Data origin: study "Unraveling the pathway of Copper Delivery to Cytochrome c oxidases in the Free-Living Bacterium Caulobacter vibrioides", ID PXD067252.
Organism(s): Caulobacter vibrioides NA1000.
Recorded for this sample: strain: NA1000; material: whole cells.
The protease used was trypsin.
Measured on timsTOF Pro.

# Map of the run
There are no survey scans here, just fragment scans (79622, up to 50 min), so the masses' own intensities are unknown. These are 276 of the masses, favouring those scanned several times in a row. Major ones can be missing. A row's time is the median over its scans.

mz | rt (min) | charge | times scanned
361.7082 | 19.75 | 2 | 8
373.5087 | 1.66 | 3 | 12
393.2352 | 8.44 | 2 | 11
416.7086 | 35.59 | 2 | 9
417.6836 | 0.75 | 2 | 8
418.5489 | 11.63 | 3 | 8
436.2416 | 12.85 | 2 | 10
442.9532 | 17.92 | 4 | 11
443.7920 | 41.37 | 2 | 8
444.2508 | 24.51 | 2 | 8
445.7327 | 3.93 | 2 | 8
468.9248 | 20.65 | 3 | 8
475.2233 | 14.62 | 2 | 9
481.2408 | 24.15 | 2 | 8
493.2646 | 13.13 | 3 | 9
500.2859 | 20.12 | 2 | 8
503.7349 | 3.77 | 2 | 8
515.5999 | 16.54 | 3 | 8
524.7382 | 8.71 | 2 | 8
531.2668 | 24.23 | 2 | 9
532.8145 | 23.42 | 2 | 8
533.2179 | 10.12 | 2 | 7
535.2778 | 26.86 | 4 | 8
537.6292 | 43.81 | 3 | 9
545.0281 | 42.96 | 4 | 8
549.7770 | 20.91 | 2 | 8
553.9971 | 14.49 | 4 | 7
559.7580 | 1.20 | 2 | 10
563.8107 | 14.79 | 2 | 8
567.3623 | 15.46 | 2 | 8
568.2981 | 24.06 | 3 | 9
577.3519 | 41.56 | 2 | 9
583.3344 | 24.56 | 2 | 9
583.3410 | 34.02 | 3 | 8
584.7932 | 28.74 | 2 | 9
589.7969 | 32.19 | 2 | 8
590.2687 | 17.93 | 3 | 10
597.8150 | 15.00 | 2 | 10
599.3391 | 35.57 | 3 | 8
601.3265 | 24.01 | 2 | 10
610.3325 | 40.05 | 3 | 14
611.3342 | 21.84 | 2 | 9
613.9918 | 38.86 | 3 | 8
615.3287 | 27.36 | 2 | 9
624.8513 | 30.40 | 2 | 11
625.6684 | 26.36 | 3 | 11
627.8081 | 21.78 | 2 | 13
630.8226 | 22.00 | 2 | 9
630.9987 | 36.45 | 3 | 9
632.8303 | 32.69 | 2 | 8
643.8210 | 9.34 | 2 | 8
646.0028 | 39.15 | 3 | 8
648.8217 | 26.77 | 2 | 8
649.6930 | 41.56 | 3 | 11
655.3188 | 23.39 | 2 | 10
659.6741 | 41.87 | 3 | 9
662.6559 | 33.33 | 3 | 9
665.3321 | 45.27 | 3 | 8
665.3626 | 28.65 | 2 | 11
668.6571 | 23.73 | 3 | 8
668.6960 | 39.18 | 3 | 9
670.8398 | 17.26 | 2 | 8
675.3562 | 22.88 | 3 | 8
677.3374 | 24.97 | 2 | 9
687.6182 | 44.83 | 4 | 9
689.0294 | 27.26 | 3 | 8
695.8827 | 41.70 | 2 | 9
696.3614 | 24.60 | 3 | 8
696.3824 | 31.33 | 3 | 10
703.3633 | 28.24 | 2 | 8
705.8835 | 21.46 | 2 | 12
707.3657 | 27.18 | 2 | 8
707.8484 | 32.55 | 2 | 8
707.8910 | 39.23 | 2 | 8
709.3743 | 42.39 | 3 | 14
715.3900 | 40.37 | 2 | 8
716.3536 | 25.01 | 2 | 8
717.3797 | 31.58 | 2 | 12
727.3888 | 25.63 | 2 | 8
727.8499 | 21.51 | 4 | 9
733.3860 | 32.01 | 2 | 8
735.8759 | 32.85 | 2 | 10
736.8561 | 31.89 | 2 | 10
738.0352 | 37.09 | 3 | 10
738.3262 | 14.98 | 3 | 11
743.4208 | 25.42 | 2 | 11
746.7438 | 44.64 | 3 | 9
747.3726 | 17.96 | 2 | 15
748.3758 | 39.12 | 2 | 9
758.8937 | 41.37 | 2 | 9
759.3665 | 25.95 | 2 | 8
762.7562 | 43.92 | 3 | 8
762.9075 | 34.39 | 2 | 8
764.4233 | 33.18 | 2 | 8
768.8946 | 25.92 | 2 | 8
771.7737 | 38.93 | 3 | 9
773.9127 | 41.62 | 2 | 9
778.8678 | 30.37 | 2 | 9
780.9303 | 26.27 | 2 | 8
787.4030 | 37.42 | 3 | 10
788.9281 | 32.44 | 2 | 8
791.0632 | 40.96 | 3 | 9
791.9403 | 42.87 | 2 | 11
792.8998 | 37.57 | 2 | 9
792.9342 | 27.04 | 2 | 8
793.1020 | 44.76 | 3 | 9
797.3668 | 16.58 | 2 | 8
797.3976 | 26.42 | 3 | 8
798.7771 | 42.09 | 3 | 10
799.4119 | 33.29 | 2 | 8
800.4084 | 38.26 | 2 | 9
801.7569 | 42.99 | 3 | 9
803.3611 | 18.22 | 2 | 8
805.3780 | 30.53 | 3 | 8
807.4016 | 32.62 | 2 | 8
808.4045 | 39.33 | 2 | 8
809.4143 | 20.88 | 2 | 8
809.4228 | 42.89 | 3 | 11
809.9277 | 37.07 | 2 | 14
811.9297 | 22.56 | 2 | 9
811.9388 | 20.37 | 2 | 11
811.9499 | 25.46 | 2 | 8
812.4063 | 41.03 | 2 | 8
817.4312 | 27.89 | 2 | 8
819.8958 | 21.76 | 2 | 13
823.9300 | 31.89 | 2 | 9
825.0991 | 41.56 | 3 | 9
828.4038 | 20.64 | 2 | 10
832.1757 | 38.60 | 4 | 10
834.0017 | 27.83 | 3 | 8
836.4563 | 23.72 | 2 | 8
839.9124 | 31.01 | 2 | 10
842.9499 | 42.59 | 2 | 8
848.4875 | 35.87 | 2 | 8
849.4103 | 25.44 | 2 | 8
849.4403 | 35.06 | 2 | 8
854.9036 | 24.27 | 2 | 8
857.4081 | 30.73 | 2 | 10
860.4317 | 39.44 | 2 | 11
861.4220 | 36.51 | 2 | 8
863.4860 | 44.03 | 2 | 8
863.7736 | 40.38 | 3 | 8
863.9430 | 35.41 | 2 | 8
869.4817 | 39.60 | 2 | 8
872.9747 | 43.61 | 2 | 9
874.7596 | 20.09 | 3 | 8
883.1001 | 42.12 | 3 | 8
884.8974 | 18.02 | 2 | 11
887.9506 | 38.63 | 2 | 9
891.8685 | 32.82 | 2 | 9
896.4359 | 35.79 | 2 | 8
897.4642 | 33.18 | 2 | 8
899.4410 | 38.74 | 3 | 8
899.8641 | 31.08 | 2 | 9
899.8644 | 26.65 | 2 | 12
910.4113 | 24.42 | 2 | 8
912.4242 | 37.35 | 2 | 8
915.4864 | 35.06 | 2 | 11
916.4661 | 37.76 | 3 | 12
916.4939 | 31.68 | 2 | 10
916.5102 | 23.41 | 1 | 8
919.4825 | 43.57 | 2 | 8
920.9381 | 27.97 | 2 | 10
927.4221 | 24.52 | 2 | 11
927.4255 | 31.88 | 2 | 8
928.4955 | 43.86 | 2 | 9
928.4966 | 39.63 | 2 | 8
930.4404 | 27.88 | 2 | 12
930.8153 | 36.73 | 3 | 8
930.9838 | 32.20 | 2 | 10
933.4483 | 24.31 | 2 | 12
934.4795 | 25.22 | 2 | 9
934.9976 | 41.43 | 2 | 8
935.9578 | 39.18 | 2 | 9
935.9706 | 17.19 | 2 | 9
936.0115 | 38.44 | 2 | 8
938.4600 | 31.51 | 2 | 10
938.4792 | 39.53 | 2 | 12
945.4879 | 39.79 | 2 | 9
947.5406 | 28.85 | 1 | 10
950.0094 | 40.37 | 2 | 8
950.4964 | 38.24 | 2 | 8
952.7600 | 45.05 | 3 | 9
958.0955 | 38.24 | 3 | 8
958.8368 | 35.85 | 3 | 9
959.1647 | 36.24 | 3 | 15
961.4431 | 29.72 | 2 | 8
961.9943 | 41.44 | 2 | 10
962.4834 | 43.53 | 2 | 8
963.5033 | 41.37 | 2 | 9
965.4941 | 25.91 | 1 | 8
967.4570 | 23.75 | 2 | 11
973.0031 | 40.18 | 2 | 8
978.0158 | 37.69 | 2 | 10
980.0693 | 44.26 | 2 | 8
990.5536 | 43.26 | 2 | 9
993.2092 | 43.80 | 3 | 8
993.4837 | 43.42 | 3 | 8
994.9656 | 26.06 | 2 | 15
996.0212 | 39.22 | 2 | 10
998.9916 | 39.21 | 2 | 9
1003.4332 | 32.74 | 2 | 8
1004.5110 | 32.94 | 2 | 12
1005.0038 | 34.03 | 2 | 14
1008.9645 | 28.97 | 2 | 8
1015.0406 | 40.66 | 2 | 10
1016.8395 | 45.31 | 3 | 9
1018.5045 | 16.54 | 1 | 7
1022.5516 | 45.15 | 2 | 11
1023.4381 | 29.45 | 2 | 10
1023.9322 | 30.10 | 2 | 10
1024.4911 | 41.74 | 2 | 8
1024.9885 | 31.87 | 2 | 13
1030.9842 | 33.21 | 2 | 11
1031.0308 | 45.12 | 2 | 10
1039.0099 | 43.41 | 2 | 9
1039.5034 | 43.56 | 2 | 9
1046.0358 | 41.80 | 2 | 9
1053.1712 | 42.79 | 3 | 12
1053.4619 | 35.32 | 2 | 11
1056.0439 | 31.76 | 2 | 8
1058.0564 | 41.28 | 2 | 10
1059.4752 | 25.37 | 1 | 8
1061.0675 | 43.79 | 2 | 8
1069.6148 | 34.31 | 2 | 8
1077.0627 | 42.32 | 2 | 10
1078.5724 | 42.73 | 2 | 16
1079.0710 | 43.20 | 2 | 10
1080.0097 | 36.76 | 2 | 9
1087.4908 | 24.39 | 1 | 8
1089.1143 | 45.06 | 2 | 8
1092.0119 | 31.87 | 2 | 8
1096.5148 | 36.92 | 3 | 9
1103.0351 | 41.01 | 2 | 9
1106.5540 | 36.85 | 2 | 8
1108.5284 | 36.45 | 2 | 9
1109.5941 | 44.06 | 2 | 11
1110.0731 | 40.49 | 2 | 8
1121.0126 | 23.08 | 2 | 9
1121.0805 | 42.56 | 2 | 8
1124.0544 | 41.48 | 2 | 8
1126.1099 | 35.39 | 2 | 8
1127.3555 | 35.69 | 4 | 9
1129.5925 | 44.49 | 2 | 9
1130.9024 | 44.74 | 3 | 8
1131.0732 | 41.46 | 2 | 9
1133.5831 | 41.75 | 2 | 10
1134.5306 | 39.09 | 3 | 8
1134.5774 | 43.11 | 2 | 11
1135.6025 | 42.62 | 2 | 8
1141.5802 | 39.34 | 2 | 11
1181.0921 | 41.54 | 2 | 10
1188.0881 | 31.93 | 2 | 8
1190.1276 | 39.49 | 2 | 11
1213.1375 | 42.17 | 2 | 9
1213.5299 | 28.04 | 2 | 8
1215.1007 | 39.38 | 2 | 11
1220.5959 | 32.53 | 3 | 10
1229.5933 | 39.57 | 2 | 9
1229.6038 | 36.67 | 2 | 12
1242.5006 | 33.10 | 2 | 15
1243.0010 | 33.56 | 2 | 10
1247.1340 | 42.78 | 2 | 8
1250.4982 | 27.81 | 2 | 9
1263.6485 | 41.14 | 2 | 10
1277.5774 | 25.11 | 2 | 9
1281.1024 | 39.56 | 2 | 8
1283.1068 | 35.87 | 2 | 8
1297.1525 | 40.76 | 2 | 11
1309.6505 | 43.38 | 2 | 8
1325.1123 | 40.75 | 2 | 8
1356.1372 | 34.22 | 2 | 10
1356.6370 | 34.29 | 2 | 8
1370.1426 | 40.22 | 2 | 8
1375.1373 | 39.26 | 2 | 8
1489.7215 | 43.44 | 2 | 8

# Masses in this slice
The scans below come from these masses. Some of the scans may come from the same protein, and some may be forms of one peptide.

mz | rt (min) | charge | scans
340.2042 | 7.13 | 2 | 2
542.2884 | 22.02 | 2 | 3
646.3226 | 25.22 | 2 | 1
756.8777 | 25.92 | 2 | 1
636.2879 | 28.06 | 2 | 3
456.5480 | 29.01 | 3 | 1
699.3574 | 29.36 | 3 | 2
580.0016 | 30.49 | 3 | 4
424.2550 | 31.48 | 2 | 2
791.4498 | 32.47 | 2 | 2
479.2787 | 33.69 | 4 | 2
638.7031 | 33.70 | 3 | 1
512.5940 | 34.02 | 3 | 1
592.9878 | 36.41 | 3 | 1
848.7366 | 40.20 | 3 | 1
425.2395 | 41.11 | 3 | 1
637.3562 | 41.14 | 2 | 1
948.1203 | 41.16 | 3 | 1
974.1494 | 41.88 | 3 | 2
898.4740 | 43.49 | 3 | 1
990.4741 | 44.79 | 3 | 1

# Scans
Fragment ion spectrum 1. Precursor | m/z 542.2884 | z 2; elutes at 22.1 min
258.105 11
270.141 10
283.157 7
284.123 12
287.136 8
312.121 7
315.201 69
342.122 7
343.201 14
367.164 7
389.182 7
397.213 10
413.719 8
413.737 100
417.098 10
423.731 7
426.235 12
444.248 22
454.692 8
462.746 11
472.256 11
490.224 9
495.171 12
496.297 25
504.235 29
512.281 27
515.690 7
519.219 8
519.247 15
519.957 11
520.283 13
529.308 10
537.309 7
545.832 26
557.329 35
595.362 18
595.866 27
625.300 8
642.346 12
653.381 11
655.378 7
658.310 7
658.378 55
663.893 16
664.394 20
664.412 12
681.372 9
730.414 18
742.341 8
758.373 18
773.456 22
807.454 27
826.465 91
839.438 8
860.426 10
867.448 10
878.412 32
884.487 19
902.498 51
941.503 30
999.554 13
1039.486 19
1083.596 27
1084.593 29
Best hit: AADPATLEPAK
Confidence: 99%
Annotation: 258.105 is b3; 284.123 is ADP internal; 315.201 is y3; 413.737 is y8++; 426.235 is y4-H2O; 444.248 is y4; 462.746 is y9-NH3++; 557.329 is y5; 658.378 is y6; 826.465 is y8; 941.503 is y9

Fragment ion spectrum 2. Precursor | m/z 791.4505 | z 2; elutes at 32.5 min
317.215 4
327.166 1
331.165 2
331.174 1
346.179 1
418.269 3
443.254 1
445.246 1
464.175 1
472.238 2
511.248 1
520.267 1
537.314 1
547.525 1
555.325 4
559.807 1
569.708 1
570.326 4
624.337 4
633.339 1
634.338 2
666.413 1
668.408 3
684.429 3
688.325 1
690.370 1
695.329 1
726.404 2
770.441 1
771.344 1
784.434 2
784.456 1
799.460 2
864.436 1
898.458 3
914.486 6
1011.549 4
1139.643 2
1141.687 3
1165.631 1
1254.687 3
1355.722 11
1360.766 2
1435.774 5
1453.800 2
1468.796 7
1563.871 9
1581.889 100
Best hit: ILTDKIDDLHTLGK
Confidence: 99%
Annotation: 317.215 is y3; 418.269 is y4; 443.254 is b4; 472.238 is DKID internal; 537.314 is y5-H2O; 555.325 is y5; 570.326 is y10++; 624.337 is b11-H2O++; 633.339 is b11++; 666.413 is b6-H2O; 668.408 is y6; 684.429 is b6; 726.404 is y13-NH3++; 799.460 is b7; 898.458 is y8; 914.486 is b8; 1011.549 is y9; 1139.643 is y10; 1254.687 is y11; 1355.722 is y12; 1360.766 is b12-H2O; 1435.774 is b13; 1468.796 is y13; 1581.889 is prec

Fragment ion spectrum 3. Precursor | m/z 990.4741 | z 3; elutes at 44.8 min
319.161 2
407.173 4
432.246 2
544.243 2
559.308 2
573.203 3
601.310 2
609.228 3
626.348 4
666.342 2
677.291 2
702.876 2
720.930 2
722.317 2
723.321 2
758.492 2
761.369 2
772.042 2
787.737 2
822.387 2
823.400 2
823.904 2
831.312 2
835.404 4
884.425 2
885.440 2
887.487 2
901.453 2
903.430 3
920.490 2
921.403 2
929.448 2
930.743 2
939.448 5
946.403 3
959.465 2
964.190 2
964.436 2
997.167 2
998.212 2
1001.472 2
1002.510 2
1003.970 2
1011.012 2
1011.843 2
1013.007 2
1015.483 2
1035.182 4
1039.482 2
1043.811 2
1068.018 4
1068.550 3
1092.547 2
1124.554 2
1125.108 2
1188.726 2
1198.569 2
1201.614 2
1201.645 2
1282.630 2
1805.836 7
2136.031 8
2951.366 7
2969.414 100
Best hit: WGYSDILGTVAYGDNQDEVFLGHSVAR
Confidence: 90%
Annotation: 407.173 is b3; 609.228 is b5; 626.348 is y6; 722.317 is b6; 822.387 is y15++; 835.404 is b7; 939.448 is y17++; 1039.482 is y19++; 1068.018 is y20++; 1092.547 is b10; 1124.554 is y21++; 2969.414 is prec

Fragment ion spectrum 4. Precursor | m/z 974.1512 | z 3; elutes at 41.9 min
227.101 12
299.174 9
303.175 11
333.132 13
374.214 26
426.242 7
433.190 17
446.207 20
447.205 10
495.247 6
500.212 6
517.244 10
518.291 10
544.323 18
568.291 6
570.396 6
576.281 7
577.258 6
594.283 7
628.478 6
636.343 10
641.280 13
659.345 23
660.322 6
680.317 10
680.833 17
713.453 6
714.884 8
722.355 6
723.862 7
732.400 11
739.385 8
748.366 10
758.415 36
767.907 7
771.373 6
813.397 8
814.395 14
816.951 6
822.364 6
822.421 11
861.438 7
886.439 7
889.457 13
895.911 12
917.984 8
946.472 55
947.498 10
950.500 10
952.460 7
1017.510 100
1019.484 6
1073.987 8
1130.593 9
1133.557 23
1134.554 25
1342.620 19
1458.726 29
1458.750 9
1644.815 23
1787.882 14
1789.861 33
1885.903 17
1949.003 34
Best hit: LPGPQPAAESANPEVQGM(ox)IAGMVDGLAQR
Confidence: 90%
Annotation: 227.101 is PE internal; 303.175 is y2; 374.214 is y3; 446.207 is QGM(ox)I internal; 544.323 is y5; 594.283 is PQPAAE internal; 659.345 is y6; 732.400 is b8; 758.415 is y7; 861.438 is b9; 889.457 is y8; 946.472 is y9; 1017.510 is y10; 1130.593 is y11; 1133.557 is b12; 1134.554 is b12 M+1; 1342.620 is b14-NH3; 1458.726 is b15; 1787.882 is y17; 1885.903 is b19-H2O

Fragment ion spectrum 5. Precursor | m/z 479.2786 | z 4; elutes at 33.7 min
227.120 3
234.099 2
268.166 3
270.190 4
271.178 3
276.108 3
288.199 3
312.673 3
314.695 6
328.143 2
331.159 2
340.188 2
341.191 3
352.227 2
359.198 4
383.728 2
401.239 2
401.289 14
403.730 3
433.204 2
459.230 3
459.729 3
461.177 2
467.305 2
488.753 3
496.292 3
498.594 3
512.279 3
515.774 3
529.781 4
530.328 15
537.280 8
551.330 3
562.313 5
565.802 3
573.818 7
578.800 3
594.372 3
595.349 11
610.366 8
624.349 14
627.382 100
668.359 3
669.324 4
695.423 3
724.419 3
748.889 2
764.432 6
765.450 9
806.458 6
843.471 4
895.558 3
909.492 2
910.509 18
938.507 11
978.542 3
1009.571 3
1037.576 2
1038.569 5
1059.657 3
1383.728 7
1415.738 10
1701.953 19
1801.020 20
Best hit: LVLRPQEISNHPELIR
Confidence: 99%
Annotation: 271.178 is y2-NH3; 288.199 is y2; 340.188 is PEL internal; 401.289 is y3; 530.328 is y4; 610.366 is y5-NH3; 627.382 is y5; 668.359 is y11++; 669.324 is PQEISN internal; 748.889 is b13-NH3++; 764.432 is y6; 1415.738 is y12-NH3; 1701.953 is y14; 1801.020 is y15

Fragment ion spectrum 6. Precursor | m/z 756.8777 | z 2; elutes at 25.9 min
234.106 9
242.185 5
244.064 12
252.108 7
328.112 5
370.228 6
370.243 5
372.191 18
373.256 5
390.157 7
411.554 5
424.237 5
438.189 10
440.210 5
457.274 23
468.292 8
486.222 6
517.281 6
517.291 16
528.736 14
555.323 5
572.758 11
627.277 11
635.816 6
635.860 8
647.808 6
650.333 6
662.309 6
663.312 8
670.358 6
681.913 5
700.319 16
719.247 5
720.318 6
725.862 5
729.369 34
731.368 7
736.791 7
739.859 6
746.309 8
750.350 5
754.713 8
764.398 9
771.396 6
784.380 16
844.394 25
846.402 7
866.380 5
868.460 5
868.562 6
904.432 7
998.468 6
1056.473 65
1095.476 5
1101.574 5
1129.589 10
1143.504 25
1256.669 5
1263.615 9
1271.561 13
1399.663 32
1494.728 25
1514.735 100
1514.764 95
Best hit: LKQSPDDPDGWVR
Confidence: 99%
Annotation: 242.185 is b2; 328.112 is PDD internal; 370.243 is b3; 457.274 is b4; 517.291 is y4; 528.736 is y9++; 627.277 is y11-H2O++; 729.369 is y6; 784.380 is b7; 844.394 is y7; 1056.473 is y9; 1143.504 is y10; 1271.561 is y11; 1399.663 is y12

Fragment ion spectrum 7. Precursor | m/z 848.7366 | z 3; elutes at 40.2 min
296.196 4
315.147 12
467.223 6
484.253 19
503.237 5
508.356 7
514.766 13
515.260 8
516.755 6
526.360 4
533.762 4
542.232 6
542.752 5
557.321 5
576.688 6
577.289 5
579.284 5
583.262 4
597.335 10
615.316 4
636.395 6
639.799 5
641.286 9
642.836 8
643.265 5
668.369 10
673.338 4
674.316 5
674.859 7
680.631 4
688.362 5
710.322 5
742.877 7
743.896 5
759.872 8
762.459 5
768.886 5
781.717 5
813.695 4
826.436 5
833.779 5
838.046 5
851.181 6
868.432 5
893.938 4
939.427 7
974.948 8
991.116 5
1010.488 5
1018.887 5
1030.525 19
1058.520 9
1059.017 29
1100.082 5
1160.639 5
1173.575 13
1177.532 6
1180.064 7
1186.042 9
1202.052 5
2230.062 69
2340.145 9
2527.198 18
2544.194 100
Best hit: WQNPALEGMHDIYYGTALPPDR
Confidence: 90%
Annotation: 315.147 is b2; 467.223 is y4-NH3; 484.253 is y4; 597.335 is y5; 668.369 is y6; 826.436 is y8; 1058.520 is y19++; 2230.062 is y20; 2340.145 is y21-H2O; 2544.194 is prec

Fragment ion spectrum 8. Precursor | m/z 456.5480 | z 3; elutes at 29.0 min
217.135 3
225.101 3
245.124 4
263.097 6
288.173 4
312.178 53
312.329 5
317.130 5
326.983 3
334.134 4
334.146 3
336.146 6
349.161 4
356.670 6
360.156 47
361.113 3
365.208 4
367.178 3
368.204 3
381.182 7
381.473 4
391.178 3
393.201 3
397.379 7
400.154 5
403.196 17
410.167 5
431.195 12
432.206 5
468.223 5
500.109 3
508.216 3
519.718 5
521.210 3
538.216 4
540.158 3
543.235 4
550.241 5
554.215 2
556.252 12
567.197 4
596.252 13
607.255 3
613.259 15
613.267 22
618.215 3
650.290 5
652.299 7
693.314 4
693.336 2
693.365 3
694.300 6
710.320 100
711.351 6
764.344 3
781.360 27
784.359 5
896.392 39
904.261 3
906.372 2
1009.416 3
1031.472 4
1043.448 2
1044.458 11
Best hit: NLPFDAPGEDHR
Confidence: 99%
Annotation: 312.178 is y2; 360.156 is PFD internal; 391.178 is y7++; 431.195 is PFDA internal; 556.252 is y4; 596.252 is y5-NH3; 613.267 is y5; 710.320 is y6; 764.344 is y7-NH3; 781.360 is y7; 896.392 is y8; 1043.448 is y9

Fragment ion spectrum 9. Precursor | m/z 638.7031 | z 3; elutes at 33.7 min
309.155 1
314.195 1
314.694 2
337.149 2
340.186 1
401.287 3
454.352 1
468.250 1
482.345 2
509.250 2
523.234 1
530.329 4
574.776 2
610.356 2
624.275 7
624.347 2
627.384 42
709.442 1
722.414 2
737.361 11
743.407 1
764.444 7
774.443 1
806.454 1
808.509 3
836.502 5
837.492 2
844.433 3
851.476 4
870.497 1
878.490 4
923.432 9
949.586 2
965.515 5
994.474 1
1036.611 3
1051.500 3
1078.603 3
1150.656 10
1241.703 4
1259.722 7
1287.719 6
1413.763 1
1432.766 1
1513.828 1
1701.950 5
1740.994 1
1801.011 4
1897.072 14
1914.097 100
Same neutral mass as scan 5, at another charge and at about the same time. Shared peaks include that scan's y3, y4, y5, y6, y14 and y15.
Best hit: LVLRPQEISNHPELIR
Confidence: 99%
Annotation: 314.195 is y5++; 340.186 is PEL internal; 401.287 is y3; 454.352 is a4; 468.250 is PQEI internal; 482.345 is b4; 530.329 is y4; 610.356 is y5-NH3; 627.384 is y5; 764.444 is y6; 808.509 is a7; 836.502 is b7; 851.476 is y14++; 870.497 is b15++; 878.490 is y7; 949.586 is b8; 965.515 is y8; 1036.611 is b9; 1078.603 is y9; 1150.656 is b10; 1259.722 is a11; 1287.719 is b11; 1432.766 is y12; 1513.828 is b13; 1701.950 is y14; 1801.011 is y15; 1914.097 is prec
Apparently also in the isolation window: EPGAWLDNYGR (2+, m/z 639.30): 509.250 is y4; 624.275 is y5; 737.361 is y6; 994.474 is y8; 1051.500 is y9

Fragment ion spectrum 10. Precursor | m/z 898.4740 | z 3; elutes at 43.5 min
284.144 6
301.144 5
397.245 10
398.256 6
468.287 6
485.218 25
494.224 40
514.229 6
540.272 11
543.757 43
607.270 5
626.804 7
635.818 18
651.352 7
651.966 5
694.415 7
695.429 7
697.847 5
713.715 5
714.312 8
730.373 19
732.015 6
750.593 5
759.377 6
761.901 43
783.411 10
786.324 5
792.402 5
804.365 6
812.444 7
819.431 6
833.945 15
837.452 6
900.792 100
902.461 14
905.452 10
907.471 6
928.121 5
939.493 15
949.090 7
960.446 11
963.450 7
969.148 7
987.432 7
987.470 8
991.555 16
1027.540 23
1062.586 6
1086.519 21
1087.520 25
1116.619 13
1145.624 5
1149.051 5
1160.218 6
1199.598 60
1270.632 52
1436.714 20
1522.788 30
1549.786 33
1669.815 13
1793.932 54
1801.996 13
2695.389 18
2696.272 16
Best hit: REEEEAATAVIAPSLVPLSPGAGASVTA
Confidence: 60%
Annotation: 397.245 is PSLV internal; 485.218 is b9-H2O++; 494.224 is b9++; 543.757 is b10++; 626.804 is b12-H2O++; 635.818 is b12++; 730.373 is y9; 833.945 is b16++; 987.432 is b9; 1027.540 is y12; 1086.519 is b10; 1087.520 is b10 M+1; 1199.598 is b11; 1270.632 is b12; 1436.714 is b14-H2O; 1549.786 is b15-H2O

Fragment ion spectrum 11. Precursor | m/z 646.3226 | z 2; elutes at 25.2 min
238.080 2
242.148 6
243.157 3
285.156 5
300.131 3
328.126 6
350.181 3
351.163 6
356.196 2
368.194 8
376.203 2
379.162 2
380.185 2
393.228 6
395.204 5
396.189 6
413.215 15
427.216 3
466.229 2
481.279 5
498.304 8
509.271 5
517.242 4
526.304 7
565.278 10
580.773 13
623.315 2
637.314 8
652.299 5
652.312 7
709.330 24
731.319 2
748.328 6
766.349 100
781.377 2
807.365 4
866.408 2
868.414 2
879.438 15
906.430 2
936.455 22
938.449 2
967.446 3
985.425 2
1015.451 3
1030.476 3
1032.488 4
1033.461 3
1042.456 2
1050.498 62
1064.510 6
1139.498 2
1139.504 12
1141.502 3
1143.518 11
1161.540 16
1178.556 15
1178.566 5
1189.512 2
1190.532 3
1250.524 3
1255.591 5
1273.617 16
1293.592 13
Best hit: IQNGIGGSGDFAR
Confidence: 99%
Annotation: 242.148 is b2; 285.156 is NGI internal; 300.131 is QNG internal; 356.196 is b3; 376.203 is y3-NH3; 393.228 is y3; 395.204 is b4-H2O; 396.189 is b4-NH3; 413.215 is b4; 498.304 is a5; 509.271 is b5-NH3; 517.242 is y11-NH3++; 526.304 is b5; 565.278 is y5; 580.773 is y12-H2O++; 623.315 is b7-NH3; 637.314 is prec-H2O++; 652.299 is y6; 709.330 is y7; 748.328 is y8-H2O; 766.349 is y8; 879.438 is y9; 936.455 is y10; 1032.488 is y11-H2O; 1033.461 is y11-NH3; 1050.498 is y11; 1161.540 is y12-NH3; 1178.556 is y12

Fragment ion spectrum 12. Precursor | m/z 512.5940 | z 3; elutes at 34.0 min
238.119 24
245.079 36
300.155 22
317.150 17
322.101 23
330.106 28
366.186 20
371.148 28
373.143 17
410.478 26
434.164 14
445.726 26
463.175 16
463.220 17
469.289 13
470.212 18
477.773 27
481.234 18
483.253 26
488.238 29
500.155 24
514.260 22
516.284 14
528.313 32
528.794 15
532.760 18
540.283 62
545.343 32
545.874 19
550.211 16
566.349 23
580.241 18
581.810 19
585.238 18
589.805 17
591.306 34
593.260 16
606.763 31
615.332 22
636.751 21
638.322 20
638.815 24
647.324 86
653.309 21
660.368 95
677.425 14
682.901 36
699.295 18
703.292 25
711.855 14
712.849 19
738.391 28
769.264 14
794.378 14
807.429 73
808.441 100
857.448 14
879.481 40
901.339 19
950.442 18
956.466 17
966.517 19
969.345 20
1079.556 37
Best hit: LEDVNSAFDELKR
Confidence: 99%
Annotation: 483.253 is y8++; 528.313 is y4-NH3; 540.283 is y9++; 545.343 is y4; 589.805 is y10++; 638.322 is y11-H2O++; 638.815 is y11-NH3++; 647.324 is y11++; 660.368 is y5; 711.855 is y12++; 807.429 is y6; 1079.556 is y9

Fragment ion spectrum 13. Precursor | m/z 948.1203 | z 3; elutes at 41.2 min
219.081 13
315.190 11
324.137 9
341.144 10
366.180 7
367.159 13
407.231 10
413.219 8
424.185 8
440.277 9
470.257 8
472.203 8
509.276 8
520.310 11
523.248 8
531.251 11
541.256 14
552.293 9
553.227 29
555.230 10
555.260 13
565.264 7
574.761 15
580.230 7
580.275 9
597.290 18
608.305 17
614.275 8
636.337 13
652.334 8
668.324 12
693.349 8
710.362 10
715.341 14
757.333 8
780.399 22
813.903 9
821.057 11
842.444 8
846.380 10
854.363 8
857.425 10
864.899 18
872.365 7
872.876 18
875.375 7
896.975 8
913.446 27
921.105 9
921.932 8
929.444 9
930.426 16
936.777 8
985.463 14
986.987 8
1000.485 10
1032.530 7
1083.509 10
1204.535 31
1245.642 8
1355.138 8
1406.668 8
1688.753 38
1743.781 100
Best hit: VMSPEDAAALIGPGETVGM(ox)SGFTGSGYPK
Confidence: 90%
Annotation: 407.231 is y3; 565.264 is y11-H2O++; 608.305 is y6; 854.363 is b9-H2O; 913.446 is y9; 929.444 is y19++; 985.463 is b10; 1000.485 is y10; 1083.509 is y11-CH4SO; 1204.535 is y12

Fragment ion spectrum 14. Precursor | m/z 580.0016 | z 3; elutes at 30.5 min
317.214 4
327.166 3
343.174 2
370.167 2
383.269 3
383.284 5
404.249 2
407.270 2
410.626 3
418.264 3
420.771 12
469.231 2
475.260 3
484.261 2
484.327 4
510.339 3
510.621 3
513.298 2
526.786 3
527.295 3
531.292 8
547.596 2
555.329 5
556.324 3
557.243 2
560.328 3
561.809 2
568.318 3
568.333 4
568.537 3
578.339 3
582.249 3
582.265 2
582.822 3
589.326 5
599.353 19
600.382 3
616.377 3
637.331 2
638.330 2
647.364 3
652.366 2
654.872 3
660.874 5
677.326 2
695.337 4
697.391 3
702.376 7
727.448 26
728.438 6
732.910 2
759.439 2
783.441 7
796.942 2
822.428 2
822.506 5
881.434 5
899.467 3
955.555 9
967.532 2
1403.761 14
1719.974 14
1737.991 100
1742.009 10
Relative to scan 2, this peptide measures about 156.10 Da heavier. The peaks in common include scan 2's y3, y4 and y5. Moved by the same mass: that scan's b4 to 599.353 (b5 here), b7 to 955.555 (b8 here).
Best hit: RILTDKIDDLHTLGK
Confidence: 99%
Annotation: 317.214 is y3; 383.269 is b3; 418.264 is y4; 420.771 is b7++; 484.327 is b4; 526.786 is b9-H2O++; 555.329 is y5; 561.809 is y10-NH3++; 599.353 is b5; 652.366 is b11-NH3++; 660.874 is b11++; 702.376 is b12-H2O++; 727.448 is b6; 783.441 is y7; 822.506 is b7-H2O; 881.434 is y8-NH3; 955.555 is b8; 1403.761 is b12-H2O; 1737.991 is prec

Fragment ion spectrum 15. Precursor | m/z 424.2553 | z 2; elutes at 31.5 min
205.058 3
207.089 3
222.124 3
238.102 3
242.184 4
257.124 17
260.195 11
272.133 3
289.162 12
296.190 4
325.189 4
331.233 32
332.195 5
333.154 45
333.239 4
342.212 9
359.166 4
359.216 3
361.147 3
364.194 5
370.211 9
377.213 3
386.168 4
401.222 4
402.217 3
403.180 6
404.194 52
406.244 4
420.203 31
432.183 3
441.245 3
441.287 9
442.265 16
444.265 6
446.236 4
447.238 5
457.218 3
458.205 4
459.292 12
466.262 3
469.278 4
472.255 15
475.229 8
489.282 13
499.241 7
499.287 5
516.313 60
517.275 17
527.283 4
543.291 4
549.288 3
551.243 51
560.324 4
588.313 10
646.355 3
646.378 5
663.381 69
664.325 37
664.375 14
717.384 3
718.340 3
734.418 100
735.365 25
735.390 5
Best hit: LAFGQALK
Confidence: 99%
Annotation: 242.184 is y2-H2O; 257.124 is GQA internal; 260.195 is y2; 331.233 is y3; 332.195 is b3; 333.154 is FGQ internal; 370.211 is GQAL internal; 404.194 is AFGQ internal; 442.265 is y4-NH3; 459.292 is y4; 489.282 is a5; 499.287 is y5-NH3; 516.313 is y5; 517.275 is b5; 588.313 is b6; 646.355 is y6-NH3; 663.381 is y6; 734.418 is y7
Apparently also in the isolation window: LAIMMGGR (2+, m/z 424.73): 289.162 is y3; 420.203 is y4; 551.243 is y5; 664.325 is y6; 735.365 is y7

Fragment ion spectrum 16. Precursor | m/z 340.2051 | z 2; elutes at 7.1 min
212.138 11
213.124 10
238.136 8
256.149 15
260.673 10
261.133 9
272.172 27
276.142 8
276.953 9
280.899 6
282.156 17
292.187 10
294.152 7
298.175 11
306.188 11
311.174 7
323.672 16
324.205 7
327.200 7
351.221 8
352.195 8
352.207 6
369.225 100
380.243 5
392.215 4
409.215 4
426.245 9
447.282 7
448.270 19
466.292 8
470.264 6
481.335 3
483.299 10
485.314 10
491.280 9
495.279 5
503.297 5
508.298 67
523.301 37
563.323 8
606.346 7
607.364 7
Best hit: none found

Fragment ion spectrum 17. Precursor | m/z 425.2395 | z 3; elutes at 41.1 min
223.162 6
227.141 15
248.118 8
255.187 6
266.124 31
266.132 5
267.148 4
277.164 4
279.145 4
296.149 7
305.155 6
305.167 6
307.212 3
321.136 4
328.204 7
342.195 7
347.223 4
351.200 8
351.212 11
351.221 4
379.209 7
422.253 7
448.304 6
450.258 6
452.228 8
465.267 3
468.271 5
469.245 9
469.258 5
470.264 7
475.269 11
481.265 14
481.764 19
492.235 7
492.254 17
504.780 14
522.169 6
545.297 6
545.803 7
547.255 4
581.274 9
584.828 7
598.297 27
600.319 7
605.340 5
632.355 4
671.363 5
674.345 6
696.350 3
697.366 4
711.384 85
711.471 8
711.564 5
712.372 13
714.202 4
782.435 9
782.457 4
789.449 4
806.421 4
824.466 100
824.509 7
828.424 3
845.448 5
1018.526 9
Best hit: AIAGHLLEFFR
Confidence: 99%
Annotation: 266.124 is AGH internal; 379.209 is IAGH internal; 452.228 is y3-NH3; 469.258 is y3; 481.265 is y7++; 545.297 is y9++; 545.803 is y9++ M+1; 581.274 is y4-NH3; 598.297 is y4; 711.384 is y5; 824.466 is y6

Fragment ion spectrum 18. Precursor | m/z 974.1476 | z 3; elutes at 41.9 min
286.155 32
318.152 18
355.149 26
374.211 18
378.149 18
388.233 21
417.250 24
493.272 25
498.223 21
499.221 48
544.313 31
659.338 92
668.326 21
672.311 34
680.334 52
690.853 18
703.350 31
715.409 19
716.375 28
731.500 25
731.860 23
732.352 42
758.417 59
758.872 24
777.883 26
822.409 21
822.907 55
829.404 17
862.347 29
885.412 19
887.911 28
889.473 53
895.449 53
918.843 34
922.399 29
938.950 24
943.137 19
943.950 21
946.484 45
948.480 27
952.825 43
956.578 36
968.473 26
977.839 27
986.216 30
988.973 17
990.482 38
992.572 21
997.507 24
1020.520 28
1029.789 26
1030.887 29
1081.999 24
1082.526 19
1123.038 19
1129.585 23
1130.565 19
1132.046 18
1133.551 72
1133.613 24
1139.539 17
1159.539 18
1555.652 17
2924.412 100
The same precursor as scan 4 and at about the same time. The peaks in common include that scan's b12, y3, y5, y6, y7, y8 and y9.
Best hit: LPGPQPAAESANPEVQGM(ox)IAGMVDGLAQR
Confidence: 90%
Annotation: 286.155 is y2-NH3; 374.211 is y3; 493.272 is b5; 544.313 is y5; 659.338 is y6; 731.860 is y14++; 758.417 is y7; 889.473 is y8; 946.484 is y9; 948.480 is b10; 968.473 is prec-NH3+++; 1133.551 is b12

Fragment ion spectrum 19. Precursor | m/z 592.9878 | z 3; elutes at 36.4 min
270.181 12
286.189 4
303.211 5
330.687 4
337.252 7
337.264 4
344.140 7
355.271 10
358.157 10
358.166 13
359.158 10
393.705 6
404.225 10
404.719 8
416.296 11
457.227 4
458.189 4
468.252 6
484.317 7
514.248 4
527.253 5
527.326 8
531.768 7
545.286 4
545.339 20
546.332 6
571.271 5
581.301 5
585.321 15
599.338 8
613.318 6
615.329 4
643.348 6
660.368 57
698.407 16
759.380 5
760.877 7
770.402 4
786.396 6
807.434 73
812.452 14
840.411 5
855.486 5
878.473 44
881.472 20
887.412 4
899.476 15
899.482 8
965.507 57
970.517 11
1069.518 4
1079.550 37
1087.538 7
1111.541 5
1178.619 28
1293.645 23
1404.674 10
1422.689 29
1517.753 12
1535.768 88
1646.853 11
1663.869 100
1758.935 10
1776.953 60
Compared with scan 12, this peptide measures about 241.18 Da heavier. Shared peaks include that scan's y4, y5, y6 and y9.
Best hit: IKLEDVNSAFDELKR
Confidence: 99%
Annotation: 286.189 is y2-NH3; 303.211 is y2; 330.687 is y5++; 337.264 is b3-H2O; 355.271 is b3; 404.225 is y6++; 416.296 is y3; 457.227 is LEDV internal; 458.189 is EDVN internal; 484.317 is b4; 527.326 is y4-H2O; 531.768 is y9-NH3++; 545.339 is y4; 581.301 is y10-NH3++; 599.338 is b5; 643.348 is y5-NH3; 660.368 is y5; 698.407 is b6; 759.380 is y13-H2O++; 807.434 is y6; 812.452 is b7; 878.473 is y7; 881.472 is b8-H2O; 899.482 is b8; 965.507 is y8; 970.517 is b9; 1079.550 is y9; 1178.619 is y10; 1293.645 is y11; 1404.674 is y12-H2O; 1422.689 is y12; 1517.753 is y13-H2O; 1535.768 is y13; 1646.853 is y14-NH3; 1663.869 is y14; 1776.953 is prec

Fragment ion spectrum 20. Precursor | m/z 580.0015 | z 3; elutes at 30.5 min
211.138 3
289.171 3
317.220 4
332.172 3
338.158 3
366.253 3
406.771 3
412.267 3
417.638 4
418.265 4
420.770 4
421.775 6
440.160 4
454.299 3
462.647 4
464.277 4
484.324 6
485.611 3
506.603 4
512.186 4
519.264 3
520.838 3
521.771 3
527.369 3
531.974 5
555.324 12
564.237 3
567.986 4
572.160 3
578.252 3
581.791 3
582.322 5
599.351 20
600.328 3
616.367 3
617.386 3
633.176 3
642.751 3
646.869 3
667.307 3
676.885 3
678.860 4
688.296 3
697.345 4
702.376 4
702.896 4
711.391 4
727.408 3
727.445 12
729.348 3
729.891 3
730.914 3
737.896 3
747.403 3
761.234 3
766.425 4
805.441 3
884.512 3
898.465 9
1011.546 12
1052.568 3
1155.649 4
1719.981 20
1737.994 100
The same precursor as scan 14 and at about the same time. The peaks in common include scan 14's b4, b5, b6, b7++, y3, y4 and y5.
Best hit: RILTDKIDDLHTLGK
Confidence: 99%
Annotation: 317.220 is y3; 366.253 is b3-NH3; 418.265 is y4; 420.770 is b7++; 484.324 is b4; 555.324 is y5; 582.322 is b5-NH3; 599.351 is b5; 711.391 is b12++; 727.445 is b6; 898.465 is y8; 1011.546 is y9; 1052.568 is b9-H2O; 1737.994 is prec

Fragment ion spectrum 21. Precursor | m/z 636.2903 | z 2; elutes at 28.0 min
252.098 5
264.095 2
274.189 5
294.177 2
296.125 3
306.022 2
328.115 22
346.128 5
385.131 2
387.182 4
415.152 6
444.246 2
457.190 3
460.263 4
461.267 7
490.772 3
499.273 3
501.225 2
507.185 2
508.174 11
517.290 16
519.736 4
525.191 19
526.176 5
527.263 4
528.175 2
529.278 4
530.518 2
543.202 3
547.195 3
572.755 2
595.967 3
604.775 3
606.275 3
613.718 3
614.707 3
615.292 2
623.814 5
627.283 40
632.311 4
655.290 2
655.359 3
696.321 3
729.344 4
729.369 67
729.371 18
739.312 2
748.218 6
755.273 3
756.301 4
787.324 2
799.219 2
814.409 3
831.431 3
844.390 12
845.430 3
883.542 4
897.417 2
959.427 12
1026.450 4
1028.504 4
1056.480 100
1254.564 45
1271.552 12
Relative to scan 6, this peptide measures about 241.17 Da lighter. Recurring here: scan 6's y4, y6, y7 and y9. Moved by the same mass: scan 6's b7 to 543.202 (b5 here).
Best hit: QSPDDPDGWVR
Confidence: 99%
Annotation: 274.189 is y2; 296.125 is b3-NH3; 328.115 is PDD internal; 460.263 is y3; 499.273 is y4-H2O; 517.290 is y4; 519.736 is y9-H2O++; 525.191 is b5-H2O; 526.176 is b5-NH3; 543.202 is b5; 615.292 is y5-NH3; 627.283 is prec-H2O++; 632.311 is y5; 729.369 is y6; 755.273 is b7; 844.390 is y7; 959.427 is y8; 1056.480 is y9

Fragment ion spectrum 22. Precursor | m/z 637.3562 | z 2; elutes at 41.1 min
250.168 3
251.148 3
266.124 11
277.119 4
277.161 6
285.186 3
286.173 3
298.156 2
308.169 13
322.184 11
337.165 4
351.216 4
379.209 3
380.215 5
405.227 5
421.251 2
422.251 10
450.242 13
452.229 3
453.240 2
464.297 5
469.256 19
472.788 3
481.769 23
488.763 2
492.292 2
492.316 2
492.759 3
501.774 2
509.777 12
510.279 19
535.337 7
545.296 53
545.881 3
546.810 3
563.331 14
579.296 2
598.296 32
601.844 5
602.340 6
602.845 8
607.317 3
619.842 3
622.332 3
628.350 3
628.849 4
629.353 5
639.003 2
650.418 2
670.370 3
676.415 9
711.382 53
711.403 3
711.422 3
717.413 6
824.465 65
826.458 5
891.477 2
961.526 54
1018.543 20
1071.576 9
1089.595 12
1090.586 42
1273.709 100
The same neutral mass as scan 17, at another charge and at about the same time. The peaks in common include that scan's y3, y4, y5, y6 and y9++.
Best hit: AIAGHLLEFFR
Confidence: 99%
Annotation: 251.148 is HL internal; 266.124 is AGH internal; 277.119 is EF internal; 308.169 is GHL internal; 322.184 is y2; 379.209 is IAGH internal; 422.251 is a5; 450.242 is b5; 452.229 is y3-NH3; 469.256 is y3; 509.777 is y8++; 535.337 is a6; 545.296 is y9++; 563.331 is b6; 598.296 is y4; 601.844 is y10++; 602.340 is y10++ M+1; 602.845 is y10++ M+2; 628.350 is prec-H2O++; 628.849 is prec-NH3++; 629.353 is prec-NH3++ M+1; 676.415 is b7; 711.382 is y5; 824.465 is y6; 961.526 is y7; 1018.543 is y8; 1071.576 is y9-H2O; 1089.595 is y9; 1273.709 is prec

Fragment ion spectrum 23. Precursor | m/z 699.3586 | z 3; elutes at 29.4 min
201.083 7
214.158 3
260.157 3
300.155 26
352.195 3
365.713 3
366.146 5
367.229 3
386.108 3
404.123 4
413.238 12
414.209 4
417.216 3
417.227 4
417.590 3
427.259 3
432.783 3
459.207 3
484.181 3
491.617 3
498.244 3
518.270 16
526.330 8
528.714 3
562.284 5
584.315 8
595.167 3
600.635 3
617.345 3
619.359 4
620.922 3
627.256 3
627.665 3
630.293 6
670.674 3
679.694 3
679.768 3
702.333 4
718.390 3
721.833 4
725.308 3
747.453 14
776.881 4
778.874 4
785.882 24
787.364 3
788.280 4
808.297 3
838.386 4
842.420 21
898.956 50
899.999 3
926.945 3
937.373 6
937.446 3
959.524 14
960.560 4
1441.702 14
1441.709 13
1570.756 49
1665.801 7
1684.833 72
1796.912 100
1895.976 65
Best hit: AEVIIENC(cam)AHPDYRPALK
Confidence: 90%
Annotation: 201.083 is b2; 300.155 is b3; 365.713 is y6-NH3++; 404.123 is ENC(cam) internal; 413.238 is b4; 417.227 is YRP internal; 526.330 is b5; 584.315 is y10++; 747.453 is y6; 776.881 is y13-H2O++; 785.882 is y13++; 842.420 is y14++; 898.956 is y15++; 959.524 is y8; 1441.702 is y12; 1570.756 is y13; 1665.801 is y14-H2O; 1796.912 is y15; 1895.976 is y16

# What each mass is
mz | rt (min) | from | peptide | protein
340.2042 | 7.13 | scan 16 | unknown | -
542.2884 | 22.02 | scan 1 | AADPATLEPAK | Cytochrome c-type biogenesis protein ccmI (A0A0H3CBP2)
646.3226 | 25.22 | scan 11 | IQNGIGGSGDFAR | Succinyl-CoA:coenzyme A transferase (A0A0H3CG62)
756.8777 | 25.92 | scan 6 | LKQSPDDPDGWVR | Cytochrome c-type biogenesis protein ccmI (A0A0H3CBP2)
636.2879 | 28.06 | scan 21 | QSPDDPDGWVR | Cytochrome c-type biogenesis protein ccmI (A0A0H3CBP2)
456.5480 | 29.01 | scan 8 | NLPFDAPGEDHR | Succinyl-CoA:coenzyme A transferase (A0A0H3CG62)
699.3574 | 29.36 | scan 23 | AEVIIENC(cam)AHPDYRPALK | Succinyl-CoA:coenzyme A transferase (A0A0H3CG62)
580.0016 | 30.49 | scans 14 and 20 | RILTDKIDDLHTLGK | ftsH
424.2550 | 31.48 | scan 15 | LAFGQALK | Cytochrome c-type biogenesis protein ccmI (A0A0H3CBP2)
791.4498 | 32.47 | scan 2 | ILTDKIDDLHTLGK | ftsH
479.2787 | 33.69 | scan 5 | LVLRPQEISNHPELIR | Succinyl-CoA:coenzyme A transferase (A0A0H3CG62)
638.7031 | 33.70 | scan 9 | LVLRPQEISNHPELIR | Succinyl-CoA:coenzyme A transferase (A0A0H3CG62)
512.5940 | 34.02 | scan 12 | LEDVNSAFDELKR | NAD/mycothiol-dependent formaldehyde dehydrogenase (A0A0H3CBH0)
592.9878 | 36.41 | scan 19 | IKLEDVNSAFDELKR | NAD/mycothiol-dependent formaldehyde dehydrogenase (A0A0H3CBH0)
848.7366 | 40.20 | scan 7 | WQNPALEGMHDIYYGTALPPDR | Succinyl-CoA:coenzyme A transferase (A0A0H3CG62)
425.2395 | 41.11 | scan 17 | AIAGHLLEFFR | Succinyl-CoA:coenzyme A transferase (A0A0H3CG62)
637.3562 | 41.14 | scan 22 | AIAGHLLEFFR | Succinyl-CoA:coenzyme A transferase (A0A0H3CG62)
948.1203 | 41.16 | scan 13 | VMSPEDAAALIGPGETVGM(ox)SGFTGSGYPK | Succinyl-CoA:coenzyme A transferase (A0A0H3CG62)
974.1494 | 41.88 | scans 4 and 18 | LPGPQPAAESANPEVQGM(ox)IAGMVDGLAQR | Cytochrome c-type biogenesis protein ccmI (A0A0H3CBP2)
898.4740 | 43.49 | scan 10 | REEEEAATAVIAPSLVPLSPGAGASVTA (uncertain) | ftsH, if the peptide is right
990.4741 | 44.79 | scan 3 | WGYSDILGTVAYGDNQDEVFLGHSVAR | ftsH

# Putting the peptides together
- Scans 1, 4, 6, 15, 18 and 21: 5 peptides of Cytochrome c-type biogenesis protein ccmI (CCNA_02850, A0A0H3CBP2). These scans cover residues 129-139, 213-220 and 279-320 of its 370 residues.
- Scans 2, 3, 14 and 20: 3 peptides of ATP-dependent zinc metalloprotease FtsH (ftsH, B8H444). These scans cover residues 506-532 and 561-575 of its 626 residues. Scan 10 may belong here too.
- Scans 5, 7, 8, 9, 11, 13, 17, 22 and 23: 7 peptides of Succinyl-CoA:coenzyme A transferase (CCNA_03840, A0A0H3CG62). These scans cover residues 25-53, 182-203, 239-261, 348-363, 392-404 and 460-477 of its 514 residues.
- Scans 12 and 19: 2 peptides of NAD/mycothiol-dependent formaldehyde dehydrogenase (CCNA_03124, A0A0H3CBH0). These scans cover residues 341-355 of its 366 residues.